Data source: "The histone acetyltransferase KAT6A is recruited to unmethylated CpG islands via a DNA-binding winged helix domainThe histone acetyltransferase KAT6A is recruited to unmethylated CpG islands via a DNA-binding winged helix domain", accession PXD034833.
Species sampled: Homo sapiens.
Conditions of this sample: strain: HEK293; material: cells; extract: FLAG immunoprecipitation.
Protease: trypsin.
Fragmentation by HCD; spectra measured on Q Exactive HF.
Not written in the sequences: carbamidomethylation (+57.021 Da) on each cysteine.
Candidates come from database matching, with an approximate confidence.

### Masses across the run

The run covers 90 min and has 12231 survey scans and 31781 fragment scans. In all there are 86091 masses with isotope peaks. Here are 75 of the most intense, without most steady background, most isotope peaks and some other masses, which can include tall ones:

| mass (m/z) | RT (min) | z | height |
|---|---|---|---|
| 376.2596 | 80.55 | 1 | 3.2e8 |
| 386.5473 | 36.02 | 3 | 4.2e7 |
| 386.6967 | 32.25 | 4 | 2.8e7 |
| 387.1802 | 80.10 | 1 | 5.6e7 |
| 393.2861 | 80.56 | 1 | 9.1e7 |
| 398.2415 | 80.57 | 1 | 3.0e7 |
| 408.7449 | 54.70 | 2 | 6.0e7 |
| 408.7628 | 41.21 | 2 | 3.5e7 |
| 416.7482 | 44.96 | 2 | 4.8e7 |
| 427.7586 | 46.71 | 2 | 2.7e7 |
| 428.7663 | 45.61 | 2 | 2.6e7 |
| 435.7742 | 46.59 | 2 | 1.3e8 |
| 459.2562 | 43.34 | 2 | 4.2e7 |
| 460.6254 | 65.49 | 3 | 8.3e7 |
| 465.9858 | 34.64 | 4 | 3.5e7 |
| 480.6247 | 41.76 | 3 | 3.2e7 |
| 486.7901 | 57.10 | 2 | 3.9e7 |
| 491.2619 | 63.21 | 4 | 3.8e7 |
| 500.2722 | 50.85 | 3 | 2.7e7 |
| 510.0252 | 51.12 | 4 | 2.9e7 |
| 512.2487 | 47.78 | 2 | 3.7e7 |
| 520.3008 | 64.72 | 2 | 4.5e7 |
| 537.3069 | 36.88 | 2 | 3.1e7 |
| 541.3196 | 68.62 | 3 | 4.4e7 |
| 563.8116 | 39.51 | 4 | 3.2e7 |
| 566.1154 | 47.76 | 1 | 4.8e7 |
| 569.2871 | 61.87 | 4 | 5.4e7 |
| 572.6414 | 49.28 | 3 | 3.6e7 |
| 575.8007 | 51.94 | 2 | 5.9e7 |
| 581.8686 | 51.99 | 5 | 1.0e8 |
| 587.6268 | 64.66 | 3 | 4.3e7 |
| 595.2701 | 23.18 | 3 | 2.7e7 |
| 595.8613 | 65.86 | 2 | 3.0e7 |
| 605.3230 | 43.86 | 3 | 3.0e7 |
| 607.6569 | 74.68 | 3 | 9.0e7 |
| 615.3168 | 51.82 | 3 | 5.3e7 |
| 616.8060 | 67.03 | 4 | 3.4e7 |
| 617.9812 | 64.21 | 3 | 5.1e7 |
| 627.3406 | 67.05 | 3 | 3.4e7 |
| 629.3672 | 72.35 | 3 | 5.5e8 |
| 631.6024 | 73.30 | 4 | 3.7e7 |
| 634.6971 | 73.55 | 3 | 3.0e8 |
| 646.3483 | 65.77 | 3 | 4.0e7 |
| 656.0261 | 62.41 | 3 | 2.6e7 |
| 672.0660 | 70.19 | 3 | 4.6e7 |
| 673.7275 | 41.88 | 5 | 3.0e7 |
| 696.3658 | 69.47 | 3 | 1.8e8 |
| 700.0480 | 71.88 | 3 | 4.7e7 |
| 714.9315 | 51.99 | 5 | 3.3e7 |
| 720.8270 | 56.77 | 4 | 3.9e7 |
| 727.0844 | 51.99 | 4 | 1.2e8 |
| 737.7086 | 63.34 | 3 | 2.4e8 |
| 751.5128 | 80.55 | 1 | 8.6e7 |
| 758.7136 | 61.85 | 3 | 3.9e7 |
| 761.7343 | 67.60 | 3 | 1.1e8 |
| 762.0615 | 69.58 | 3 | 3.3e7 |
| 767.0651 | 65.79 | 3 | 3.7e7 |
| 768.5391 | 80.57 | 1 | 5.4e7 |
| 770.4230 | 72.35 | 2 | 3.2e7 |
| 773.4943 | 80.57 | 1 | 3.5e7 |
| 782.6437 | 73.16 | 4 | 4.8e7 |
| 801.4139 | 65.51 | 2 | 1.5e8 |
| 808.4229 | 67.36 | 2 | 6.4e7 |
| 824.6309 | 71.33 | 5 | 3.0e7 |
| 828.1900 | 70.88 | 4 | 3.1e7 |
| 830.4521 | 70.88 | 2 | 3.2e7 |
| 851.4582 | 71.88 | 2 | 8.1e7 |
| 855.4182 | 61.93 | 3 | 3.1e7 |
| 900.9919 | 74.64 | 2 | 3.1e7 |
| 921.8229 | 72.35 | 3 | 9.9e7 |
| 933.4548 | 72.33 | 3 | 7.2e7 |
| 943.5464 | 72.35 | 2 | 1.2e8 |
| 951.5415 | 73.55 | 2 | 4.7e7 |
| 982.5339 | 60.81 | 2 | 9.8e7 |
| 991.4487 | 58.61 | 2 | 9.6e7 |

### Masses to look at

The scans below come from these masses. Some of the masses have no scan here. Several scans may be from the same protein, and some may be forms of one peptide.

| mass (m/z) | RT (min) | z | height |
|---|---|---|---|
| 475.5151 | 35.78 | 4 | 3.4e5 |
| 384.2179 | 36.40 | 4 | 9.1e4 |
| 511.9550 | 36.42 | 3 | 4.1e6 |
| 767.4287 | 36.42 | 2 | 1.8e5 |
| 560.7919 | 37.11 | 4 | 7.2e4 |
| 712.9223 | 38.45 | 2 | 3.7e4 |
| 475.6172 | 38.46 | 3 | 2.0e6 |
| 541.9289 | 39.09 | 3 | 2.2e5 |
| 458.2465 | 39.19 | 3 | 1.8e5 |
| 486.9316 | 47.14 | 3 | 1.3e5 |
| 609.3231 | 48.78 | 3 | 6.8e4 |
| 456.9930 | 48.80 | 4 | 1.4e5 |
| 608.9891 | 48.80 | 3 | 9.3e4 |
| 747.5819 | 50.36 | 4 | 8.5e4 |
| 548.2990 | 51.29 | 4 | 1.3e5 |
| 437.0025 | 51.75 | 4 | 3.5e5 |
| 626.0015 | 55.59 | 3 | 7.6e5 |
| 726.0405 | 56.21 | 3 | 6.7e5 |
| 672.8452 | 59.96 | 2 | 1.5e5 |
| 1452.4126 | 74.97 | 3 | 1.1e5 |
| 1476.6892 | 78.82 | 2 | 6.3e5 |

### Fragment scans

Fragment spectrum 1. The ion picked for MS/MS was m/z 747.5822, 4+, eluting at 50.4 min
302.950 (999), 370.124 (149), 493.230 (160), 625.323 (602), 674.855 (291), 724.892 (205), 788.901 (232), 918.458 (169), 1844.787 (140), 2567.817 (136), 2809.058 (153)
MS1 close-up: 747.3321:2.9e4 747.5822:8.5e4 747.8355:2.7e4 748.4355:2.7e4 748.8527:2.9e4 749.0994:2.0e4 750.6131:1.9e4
Peak assignments: 918.458 [y(7)]; 625.323 [y(10)++]; 674.855 [y(11)++]; 788.901 [y(13)++]
Possible identities:
  SSTSGDTEEEEEEEVVPFSSDEQKRR picked at isotope +1 - possible, 60%
  another sequence or form - possible, 40%
Source protein: Zinc finger protein 185 (ZNF185, O15231), if the peptide is right

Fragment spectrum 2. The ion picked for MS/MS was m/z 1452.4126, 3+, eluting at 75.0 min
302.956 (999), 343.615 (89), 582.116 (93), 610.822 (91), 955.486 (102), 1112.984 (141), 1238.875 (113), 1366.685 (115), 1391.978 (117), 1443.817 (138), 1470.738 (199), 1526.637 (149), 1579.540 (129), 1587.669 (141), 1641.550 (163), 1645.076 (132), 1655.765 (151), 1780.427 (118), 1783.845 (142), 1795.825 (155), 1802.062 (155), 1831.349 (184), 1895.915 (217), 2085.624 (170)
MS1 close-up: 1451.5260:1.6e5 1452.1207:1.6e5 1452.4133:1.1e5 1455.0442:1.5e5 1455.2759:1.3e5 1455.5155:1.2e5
Peak assignments: -
Possible identities: none found

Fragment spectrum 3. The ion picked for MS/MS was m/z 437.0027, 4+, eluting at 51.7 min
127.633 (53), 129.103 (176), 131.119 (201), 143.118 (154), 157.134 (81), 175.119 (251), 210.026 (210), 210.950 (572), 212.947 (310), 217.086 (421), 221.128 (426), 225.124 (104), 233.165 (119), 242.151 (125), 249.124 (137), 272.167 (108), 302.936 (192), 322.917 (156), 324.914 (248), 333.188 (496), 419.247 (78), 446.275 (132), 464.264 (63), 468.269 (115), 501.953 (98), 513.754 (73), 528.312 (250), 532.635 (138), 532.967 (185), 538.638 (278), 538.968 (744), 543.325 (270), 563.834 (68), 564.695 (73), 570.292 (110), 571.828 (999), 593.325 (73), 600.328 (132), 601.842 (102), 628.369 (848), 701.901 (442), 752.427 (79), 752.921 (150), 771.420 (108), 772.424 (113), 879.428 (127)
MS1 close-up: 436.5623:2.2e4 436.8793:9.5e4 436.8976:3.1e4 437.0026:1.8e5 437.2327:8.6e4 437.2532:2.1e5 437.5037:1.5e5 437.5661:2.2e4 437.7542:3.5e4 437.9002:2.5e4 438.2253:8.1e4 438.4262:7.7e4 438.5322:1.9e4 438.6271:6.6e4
Peak assignments: 175.119 [y(1)]; 333.188 [y(3)]; 446.275 [y(4)]; 543.325 [y(5)]; 272.167 [y(5)++]; 771.420 [y(7)]; 464.264 [y(8)++]; 528.312 [y(9)++]; 571.828 [y(10)++]; 628.369 [y(11)++]; 419.247 [y(11)+++]; 701.901 [y(12)++]; 468.269 [y(12)+++]; 752.427 [y(13)++]; 501.953 [y(13)+++]; 242.151 [b(2)]; 601.842 [b(10)++]; 225.124 [b(2)-NH3]; 593.325 [b(10)-NH3++]; 221.128 [int(TF-CO)]; 249.124 [int(TF)]
Possible identities:
  LQTFLSKRPMPLSAR - confident, 99%
Source protein: General transcription factor 3C polypeptide 1 (GTF3C1, Q12789)

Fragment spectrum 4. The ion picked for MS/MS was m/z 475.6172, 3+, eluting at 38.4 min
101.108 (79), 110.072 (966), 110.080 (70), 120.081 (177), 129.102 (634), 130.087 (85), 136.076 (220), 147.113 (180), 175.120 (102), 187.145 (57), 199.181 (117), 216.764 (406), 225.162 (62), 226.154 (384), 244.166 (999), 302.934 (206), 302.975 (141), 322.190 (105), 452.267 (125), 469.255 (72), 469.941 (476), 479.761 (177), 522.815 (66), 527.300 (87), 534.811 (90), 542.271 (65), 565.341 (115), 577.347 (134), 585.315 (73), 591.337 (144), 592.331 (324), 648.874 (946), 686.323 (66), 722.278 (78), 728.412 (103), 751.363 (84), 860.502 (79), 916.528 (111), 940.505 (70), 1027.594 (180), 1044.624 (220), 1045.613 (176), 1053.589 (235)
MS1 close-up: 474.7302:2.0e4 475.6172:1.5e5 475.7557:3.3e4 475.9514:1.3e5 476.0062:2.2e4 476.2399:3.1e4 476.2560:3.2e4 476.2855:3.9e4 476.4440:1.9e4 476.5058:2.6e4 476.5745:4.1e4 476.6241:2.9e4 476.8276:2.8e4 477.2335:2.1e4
Peak assignments: 147.113 [y(1)]; 244.166 [y(2)]; 452.267 [y(4)]; 565.341 [y(5)]; 728.412 [y(6)]; 534.811 [y(9)++]; 592.331 [y(10)++]; 648.874 [y(11)++]; 860.502 [b(7)]; 1044.624 [b(9)]; 522.815 [b(9)++]; 591.337 [b(10)++]; 129.102 [y(1)-H2O]; 130.087 [y(1)-NH3]; 226.154 [y(2)-H2O]; 225.162 [b(2)-NH3]; 1027.594 [b(9)-NH3]; 101.108 [a(1)]; 469.941 [precursor-NH3+++]; 322.190 [int(IAH)]; 110.072 [imm H]; 136.076 [imm Y]
Possible identities:
  KLDRLAYIAHPK - confident, 99%
Source protein: Large ribosomal subunit protein eL29 (RPL29, P47914)

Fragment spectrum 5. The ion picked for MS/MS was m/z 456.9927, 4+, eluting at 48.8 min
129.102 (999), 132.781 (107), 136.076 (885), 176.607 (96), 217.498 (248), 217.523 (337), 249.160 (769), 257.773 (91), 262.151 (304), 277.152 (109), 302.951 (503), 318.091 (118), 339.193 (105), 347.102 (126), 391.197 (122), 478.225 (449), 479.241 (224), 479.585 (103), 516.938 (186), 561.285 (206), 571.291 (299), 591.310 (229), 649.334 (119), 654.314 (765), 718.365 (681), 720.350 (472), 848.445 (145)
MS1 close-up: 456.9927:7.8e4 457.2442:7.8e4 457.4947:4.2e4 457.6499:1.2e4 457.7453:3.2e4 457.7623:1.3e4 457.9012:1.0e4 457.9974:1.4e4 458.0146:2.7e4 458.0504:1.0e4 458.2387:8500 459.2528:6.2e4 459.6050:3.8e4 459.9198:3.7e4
Peak assignments: 262.151 [y(2)]; 391.197 [y(3)]; 478.225 [y(4)]; 591.310 [y(5)]; 720.350 [y(6)]; 848.445 [y(7)]; 561.285 [y(9)++]; 654.314 [y(11)++]; 718.365 [y(12)++]; 479.241 [y(12)+++]; 516.938 [y(13)+++]; 571.291 [y(14)+++]; 277.152 [b(2)]; 249.160 [a(2)]; 347.102 [int(GEC)]; 136.076 [imm Y]
Possible identities:
  IYLKGECLKEISESR - confident, 99%
Source protein: Nucleosome-remodeling factor subunit BPTF (BPTF, Q12830)

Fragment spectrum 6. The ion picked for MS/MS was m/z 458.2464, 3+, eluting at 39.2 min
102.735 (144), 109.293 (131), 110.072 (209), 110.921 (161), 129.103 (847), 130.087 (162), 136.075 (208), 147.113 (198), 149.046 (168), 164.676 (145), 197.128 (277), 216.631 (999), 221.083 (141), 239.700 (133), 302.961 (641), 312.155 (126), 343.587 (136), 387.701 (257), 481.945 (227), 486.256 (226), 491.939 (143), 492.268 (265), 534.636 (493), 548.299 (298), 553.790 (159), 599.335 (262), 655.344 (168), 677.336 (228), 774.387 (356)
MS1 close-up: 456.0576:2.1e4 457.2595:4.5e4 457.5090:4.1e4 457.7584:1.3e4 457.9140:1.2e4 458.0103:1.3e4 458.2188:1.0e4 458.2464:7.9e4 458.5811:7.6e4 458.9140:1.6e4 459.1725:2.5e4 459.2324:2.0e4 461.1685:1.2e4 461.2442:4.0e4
Peak assignments: 147.113 [y(1)]; 548.299 [y(4)]; 677.336 [y(5)]; 774.387 [y(6)]; 387.701 [y(6)++]; 486.256 [b(4)]; 599.335 [b(5)]; 129.103 [y(1)-H2O]; 130.087 [y(1)-NH3]
Possible identities:
  KLEDLPENMRK - confident, 99%
Source protein: Protein TASOR (TASOR, Q9UK61)

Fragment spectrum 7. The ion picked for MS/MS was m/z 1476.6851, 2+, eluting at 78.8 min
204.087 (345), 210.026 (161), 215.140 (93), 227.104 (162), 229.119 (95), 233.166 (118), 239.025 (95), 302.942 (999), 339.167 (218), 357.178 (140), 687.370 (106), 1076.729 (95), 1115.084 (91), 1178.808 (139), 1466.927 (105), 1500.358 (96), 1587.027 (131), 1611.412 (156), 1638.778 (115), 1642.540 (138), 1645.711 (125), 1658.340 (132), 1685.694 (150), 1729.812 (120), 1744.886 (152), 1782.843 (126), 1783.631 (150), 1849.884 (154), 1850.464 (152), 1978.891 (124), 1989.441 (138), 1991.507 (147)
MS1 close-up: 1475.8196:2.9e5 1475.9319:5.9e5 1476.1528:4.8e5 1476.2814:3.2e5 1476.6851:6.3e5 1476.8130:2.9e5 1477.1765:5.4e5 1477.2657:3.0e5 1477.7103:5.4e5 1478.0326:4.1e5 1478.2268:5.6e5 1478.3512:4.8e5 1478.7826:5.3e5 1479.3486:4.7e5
Peak assignments: -
Possible identities: no confident match

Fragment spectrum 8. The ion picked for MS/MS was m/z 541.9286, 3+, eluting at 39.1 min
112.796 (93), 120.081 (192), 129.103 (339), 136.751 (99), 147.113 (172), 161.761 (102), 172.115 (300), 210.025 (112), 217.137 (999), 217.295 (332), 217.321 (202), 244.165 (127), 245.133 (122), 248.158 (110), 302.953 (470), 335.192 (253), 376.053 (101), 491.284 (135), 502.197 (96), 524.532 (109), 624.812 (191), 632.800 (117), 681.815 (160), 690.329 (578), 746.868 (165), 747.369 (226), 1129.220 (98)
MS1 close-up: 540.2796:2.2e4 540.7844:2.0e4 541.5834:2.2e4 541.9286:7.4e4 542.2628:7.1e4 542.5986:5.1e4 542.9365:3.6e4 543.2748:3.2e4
Peak assignments: 147.113 [y(1)]; 248.158 [y(2)]; 335.192 [y(3)]; 491.284 [y(5)]; 624.812 [y(11)++]; 690.329 [y(12)++]; 746.868 [y(13)++]; 245.133 [b(2)]; 129.103 [y(1)-H2O]; 681.815 [y(12)-NH3++]; 217.137 [a(2)]; 747.369 [y(13)++ iso1]
Possible identities:
  MIMDQEKQEGVSTK - confident, 99%
Source protein: General transcription factor 3C polypeptide 1 (GTF3C1, Q12789)

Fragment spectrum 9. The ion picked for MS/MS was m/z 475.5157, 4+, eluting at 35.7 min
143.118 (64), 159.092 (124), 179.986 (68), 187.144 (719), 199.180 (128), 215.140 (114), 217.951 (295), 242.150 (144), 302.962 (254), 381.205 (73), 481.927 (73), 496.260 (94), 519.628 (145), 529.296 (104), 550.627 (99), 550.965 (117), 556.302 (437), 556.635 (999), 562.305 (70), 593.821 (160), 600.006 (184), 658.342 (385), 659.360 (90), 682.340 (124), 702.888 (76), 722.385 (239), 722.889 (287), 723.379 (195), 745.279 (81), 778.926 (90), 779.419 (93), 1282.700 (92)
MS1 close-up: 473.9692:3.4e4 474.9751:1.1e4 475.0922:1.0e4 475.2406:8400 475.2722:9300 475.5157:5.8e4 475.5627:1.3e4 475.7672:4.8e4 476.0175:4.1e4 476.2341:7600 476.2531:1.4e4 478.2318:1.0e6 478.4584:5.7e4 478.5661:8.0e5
Peak assignments: 529.296 [y(8)++]; 593.821 [y(9)++]; 658.342 [y(10)++]; 722.385 [y(11)++]; 481.927 [y(11)+++]; 778.926 [y(12)++]; 519.628 [y(12)+++]; 562.305 [y(13)+++]; 600.006 [y(14)+++]; 215.140 [b(2)]; 187.144 [a(2)]; 722.889 [y(11)++ iso1]
Possible identities:
  TLQLKEEENKRLNQR - confident, 99%
Source protein: RB1-inducible coiled-coil protein 1 (RB1CC1, Q8TDY2)

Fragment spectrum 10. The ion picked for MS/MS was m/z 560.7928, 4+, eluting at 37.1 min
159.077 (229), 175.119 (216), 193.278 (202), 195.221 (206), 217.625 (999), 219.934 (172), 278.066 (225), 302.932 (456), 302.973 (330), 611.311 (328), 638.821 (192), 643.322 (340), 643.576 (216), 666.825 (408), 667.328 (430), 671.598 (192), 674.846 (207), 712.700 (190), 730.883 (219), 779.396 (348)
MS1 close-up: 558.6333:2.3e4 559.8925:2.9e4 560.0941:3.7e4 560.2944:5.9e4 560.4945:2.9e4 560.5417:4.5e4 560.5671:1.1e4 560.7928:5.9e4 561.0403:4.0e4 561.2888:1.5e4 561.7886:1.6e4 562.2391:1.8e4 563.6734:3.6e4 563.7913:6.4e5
Peak assignments: 175.119 [y(1)]; 666.825 [y(12)++]; 730.883 [y(13)++]; 159.077 [b(2)]; 779.396 [b(8)]; 667.328 [y(12)++ iso1]
Possible identities:
  SALHSSVPKSTNDRDATPLSR picked at isotope +1 - possible, 60%
  another sequence or form - possible, 40%
Source protein: Nucleosome-remodeling factor subunit BPTF (BPTF, Q12830), if the peptide is right

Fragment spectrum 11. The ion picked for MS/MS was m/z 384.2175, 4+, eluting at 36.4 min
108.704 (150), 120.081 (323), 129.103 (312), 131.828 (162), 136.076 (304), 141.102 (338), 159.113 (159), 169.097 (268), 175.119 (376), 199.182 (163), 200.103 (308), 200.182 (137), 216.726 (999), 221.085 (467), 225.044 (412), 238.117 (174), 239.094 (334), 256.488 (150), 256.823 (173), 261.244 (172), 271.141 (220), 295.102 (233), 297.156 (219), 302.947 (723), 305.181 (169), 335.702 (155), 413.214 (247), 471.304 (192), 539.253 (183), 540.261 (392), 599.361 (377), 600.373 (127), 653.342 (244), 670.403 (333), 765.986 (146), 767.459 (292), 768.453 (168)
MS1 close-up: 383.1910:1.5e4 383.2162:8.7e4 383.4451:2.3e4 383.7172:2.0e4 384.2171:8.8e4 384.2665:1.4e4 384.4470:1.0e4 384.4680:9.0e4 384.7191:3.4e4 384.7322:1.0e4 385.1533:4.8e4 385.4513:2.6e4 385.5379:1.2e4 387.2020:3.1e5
Peak assignments: 175.119 [y(1)]; 471.304 [y(4)]; 599.361 [y(5)]; 670.403 [y(6)]; 335.702 [y(6)++]; 767.459 [y(7)]; 256.488 [y(7)+++]; 200.103 [b(2)]; 271.141 [b(3)]; 413.214 [b(5)]; 297.156 [int(PAQ)]
Possible identities:
  AQAAAPASVPAQAPKR - confident, 99%
Source protein: Large ribosomal subunit protein eL29 (RPL29, P47914)

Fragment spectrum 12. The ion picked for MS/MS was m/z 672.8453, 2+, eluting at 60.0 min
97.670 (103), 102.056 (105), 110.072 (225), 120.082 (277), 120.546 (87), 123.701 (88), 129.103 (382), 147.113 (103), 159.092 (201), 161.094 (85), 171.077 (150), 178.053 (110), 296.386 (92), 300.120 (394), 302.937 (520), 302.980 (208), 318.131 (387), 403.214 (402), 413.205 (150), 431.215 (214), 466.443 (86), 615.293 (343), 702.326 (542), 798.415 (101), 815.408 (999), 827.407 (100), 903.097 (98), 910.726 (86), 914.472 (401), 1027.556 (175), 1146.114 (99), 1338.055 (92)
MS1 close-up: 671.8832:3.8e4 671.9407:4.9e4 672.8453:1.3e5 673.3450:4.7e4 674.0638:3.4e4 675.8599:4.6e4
Peak assignments: 403.214 [y(3)]; 615.293 [y(5)]; 702.326 [y(6)]; 815.408 [y(7)]; 914.472 [y(8)]; 1027.556 [y(9)]; 318.131 [b(3)]; 431.215 [b(4)]; 171.077 [b(2)-H2O]; 300.120 [b(3)-H2O]; 413.205 [b(4)-H2O]; 161.094 [a(2)]; 102.056 [imm E]
Possible identities:
  STELVLSPDMPR - confident, 99%
Source protein: RB1-inducible coiled-coil protein 1 (RB1CC1, Q8TDY2)

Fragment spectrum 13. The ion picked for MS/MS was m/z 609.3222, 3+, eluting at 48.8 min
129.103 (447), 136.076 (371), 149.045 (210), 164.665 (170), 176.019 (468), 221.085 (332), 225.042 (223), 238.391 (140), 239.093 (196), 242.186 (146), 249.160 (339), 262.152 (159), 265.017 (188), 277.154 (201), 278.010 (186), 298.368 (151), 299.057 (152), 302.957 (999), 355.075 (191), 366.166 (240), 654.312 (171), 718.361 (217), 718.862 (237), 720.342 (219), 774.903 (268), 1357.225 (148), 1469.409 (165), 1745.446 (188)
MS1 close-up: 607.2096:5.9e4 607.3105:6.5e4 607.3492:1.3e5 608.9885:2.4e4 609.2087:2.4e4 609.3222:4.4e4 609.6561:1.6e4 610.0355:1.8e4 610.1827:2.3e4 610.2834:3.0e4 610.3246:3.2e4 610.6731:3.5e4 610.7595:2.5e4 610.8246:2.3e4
Peak assignments: 262.152 [y(2)]; 720.342 [y(6)]; 654.312 [y(11)++]; 718.361 [y(12)++]; 774.903 [y(13)++]; 277.154 [b(2)]; 249.160 [a(2)]; 136.076 [imm Y]; 718.862 [y(12)++ iso1]
Possible identities:
  IYLKGECLKEISESR picked at isotope +1 - probable, 90%
Source protein: Nucleosome-remodeling factor subunit BPTF (BPTF, Q12830)

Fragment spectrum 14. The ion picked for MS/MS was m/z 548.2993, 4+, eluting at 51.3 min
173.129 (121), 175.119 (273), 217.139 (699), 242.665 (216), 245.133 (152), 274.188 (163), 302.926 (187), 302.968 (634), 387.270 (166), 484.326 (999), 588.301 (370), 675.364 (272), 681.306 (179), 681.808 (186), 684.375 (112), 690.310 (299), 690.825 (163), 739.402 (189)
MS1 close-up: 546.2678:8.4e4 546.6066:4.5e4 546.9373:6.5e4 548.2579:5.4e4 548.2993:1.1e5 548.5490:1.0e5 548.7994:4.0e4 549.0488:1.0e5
Peak assignments: 175.119 [y(1)]; 274.188 [y(2)]; 387.270 [y(3)]; 484.326 [y(4)]; 242.665 [y(4)++]; 675.364 [b(12)++]; 739.402 [b(13)++]
Possible identities:
  KKVDLVVHPSMDQNDPLVR - probable, 90%
Source protein: General transcription factor 3C polypeptide 1 (GTF3C1, Q12789)

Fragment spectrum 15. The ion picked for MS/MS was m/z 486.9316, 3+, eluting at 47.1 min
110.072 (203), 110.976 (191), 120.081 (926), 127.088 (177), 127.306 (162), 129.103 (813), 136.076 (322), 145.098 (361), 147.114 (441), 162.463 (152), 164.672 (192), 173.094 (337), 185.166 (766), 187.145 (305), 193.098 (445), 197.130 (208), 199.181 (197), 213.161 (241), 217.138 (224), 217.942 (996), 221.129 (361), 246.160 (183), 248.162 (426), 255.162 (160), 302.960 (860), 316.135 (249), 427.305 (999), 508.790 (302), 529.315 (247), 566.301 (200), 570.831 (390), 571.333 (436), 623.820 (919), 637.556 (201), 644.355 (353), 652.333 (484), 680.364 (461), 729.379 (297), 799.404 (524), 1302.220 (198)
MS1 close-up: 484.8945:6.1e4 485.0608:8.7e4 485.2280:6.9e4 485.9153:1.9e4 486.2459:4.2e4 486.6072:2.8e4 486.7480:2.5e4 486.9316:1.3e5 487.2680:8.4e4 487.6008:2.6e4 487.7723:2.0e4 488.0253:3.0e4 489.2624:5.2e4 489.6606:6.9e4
Peak assignments: 147.114 [y(1)]; 248.162 [y(2)]; 508.790 [y(9)++]; 566.301 [y(10)++]; 623.820 [y(11)++]; 680.364 [y(12)++]; 213.161 [b(2)]; 129.103 [y(1)-H2O]; 185.166 [a(2)]
Possible identities:
  VLDDVSIRSPETK - confident, 99%
Source protein: Nucleosome-remodeling factor subunit BPTF (BPTF, Q12830)

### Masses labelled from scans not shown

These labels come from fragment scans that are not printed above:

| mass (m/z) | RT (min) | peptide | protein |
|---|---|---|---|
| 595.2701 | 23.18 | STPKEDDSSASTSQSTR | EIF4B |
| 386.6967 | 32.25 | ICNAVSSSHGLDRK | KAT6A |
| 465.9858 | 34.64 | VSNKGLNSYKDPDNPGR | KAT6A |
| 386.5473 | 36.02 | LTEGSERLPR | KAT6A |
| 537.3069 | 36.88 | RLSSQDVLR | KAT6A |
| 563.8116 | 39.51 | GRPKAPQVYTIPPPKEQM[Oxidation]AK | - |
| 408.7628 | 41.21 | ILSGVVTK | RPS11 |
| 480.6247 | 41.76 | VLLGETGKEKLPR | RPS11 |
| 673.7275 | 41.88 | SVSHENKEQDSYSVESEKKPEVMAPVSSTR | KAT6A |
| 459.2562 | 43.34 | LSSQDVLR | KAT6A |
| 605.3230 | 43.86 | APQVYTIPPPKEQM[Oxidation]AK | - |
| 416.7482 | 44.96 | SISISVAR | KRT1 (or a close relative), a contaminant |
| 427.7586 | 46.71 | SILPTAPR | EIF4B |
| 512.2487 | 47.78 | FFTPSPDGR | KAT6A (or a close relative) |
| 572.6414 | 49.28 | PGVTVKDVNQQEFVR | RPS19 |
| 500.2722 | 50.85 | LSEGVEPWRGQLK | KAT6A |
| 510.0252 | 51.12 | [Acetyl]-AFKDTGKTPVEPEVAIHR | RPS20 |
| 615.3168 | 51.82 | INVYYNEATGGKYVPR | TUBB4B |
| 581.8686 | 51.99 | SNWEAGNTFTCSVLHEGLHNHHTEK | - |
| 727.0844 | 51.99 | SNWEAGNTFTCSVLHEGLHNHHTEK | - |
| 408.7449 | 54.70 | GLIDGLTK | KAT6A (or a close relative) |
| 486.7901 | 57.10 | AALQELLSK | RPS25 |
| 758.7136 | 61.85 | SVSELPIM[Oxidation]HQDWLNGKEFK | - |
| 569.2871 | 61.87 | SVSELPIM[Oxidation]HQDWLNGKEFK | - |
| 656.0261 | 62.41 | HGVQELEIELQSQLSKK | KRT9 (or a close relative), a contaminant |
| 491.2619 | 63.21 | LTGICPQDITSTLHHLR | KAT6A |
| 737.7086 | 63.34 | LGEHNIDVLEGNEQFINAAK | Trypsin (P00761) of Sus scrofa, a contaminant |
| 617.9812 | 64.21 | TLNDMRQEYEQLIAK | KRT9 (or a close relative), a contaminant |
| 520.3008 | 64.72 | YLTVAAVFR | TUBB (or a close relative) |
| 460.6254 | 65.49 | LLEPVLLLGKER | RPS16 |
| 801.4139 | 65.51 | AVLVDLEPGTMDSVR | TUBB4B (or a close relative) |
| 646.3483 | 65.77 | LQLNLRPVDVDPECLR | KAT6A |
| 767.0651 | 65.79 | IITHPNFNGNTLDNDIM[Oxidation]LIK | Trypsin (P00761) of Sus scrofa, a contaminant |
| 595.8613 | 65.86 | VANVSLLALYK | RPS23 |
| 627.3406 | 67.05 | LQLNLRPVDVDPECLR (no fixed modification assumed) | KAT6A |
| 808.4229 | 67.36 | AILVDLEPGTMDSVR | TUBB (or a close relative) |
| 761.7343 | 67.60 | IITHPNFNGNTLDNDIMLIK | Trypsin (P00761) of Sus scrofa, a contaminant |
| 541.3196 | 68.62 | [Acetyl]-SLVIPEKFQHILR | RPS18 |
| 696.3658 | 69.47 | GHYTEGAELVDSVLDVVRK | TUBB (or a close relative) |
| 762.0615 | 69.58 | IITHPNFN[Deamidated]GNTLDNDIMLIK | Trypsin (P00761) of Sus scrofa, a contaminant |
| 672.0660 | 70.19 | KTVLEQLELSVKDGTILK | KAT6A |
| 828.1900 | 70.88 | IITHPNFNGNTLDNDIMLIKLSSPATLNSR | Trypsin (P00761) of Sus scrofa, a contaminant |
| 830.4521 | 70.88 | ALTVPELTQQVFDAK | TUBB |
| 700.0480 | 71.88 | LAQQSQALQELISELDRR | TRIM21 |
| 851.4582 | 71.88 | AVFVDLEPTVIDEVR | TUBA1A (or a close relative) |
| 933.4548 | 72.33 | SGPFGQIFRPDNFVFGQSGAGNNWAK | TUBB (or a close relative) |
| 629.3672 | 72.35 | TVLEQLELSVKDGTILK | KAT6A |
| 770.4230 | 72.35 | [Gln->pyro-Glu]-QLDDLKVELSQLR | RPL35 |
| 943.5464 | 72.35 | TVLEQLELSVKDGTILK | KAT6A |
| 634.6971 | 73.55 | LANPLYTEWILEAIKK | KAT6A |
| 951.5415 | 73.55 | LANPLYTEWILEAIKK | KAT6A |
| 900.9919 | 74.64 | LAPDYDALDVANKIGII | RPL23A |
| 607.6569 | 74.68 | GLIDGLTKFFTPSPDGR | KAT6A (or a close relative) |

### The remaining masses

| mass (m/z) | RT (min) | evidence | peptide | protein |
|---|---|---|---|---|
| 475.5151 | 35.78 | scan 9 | TLQLKEEENKRLNQR | RB1CC1 |
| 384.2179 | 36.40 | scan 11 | AQAAAPASVPAQAPKR | RPL29 |
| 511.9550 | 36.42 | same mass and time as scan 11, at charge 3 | AQAAAPASVPAQAPKR | RPL29 |
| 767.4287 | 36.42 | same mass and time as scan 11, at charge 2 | AQAAAPASVPAQAPKR | RPL29 |
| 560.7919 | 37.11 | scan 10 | SALHSSVPKSTNDRDATPLSR picked at isotope +1 (uncertain) | BPTF, if the peptide is right |
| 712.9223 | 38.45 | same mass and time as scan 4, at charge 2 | KLDRLAYIAHPK | RPL29 |
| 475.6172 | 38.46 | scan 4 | KLDRLAYIAHPK | RPL29 |
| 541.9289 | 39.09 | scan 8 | MIMDQEKQEGVSTK | GTF3C1 |
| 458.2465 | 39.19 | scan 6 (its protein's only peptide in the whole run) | KLEDLPENMRK | TASOR (rests on one peptide) |
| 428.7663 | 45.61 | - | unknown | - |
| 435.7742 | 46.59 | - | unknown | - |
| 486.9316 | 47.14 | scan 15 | VLDDVSIRSPETK | BPTF |
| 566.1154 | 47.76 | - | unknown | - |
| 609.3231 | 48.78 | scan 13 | IYLKGECLKEISESR picked at isotope +1 | BPTF |
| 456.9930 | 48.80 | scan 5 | IYLKGECLKEISESR | BPTF |
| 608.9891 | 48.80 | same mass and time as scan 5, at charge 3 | IYLKGECLKEISESR | BPTF |
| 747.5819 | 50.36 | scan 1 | SSTSGDTEEEEEEEVVPFSSDEQKRR picked at isotope +1 (uncertain) | ZNF185, if the peptide is right |
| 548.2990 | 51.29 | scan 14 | KKVDLVVHPSMDQNDPLVR | GTF3C1 |
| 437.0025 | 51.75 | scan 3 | LQTFLSKRPMPLSAR | GTF3C1 |
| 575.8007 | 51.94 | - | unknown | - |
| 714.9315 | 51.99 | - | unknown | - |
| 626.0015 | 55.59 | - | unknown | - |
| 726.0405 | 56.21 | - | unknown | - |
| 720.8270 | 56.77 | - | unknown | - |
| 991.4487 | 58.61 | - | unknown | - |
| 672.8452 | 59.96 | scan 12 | STELVLSPDMPR | RB1CC1 |
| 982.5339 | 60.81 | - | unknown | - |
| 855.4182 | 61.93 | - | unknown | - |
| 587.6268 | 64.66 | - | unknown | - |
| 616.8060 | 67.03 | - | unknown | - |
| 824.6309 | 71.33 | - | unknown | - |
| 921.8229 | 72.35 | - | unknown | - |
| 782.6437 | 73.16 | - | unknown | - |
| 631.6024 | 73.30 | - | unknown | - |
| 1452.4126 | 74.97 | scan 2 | unknown | - |
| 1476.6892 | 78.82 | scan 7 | unknown | - |
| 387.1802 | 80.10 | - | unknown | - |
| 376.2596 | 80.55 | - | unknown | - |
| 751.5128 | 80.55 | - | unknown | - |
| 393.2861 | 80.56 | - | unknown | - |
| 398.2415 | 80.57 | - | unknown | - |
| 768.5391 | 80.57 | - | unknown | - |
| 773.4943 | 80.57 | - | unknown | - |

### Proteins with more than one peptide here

- Scans 3, 8 and 14: 3 peptides of General transcription factor 3C polypeptide 1 (GTF3C1, Q12789). These scans cover residues 640-653, 686-704 and 1156-1170 of its 2109 residues.
- Scans 4 and 11: 2 peptides of Large ribosomal subunit protein eL29 (RPL29, P47914). These scans cover residues 92-103 and 135-150 of its 159 residues.
- Scans 5, 13 and 15: 2 peptides of Nucleosome-remodeling factor subunit BPTF (BPTF, Q12830). These scans cover residues 1292-1304 and 1542-1556 of its 3046 residues. Scan 10 may belong here too.
- Scans 9 and 12: 2 peptides of RB1-inducible coiled-coil protein 1 (RB1CC1, Q8TDY2). These scans cover residues 237-248 and 1465-1479 of its 1594 residues.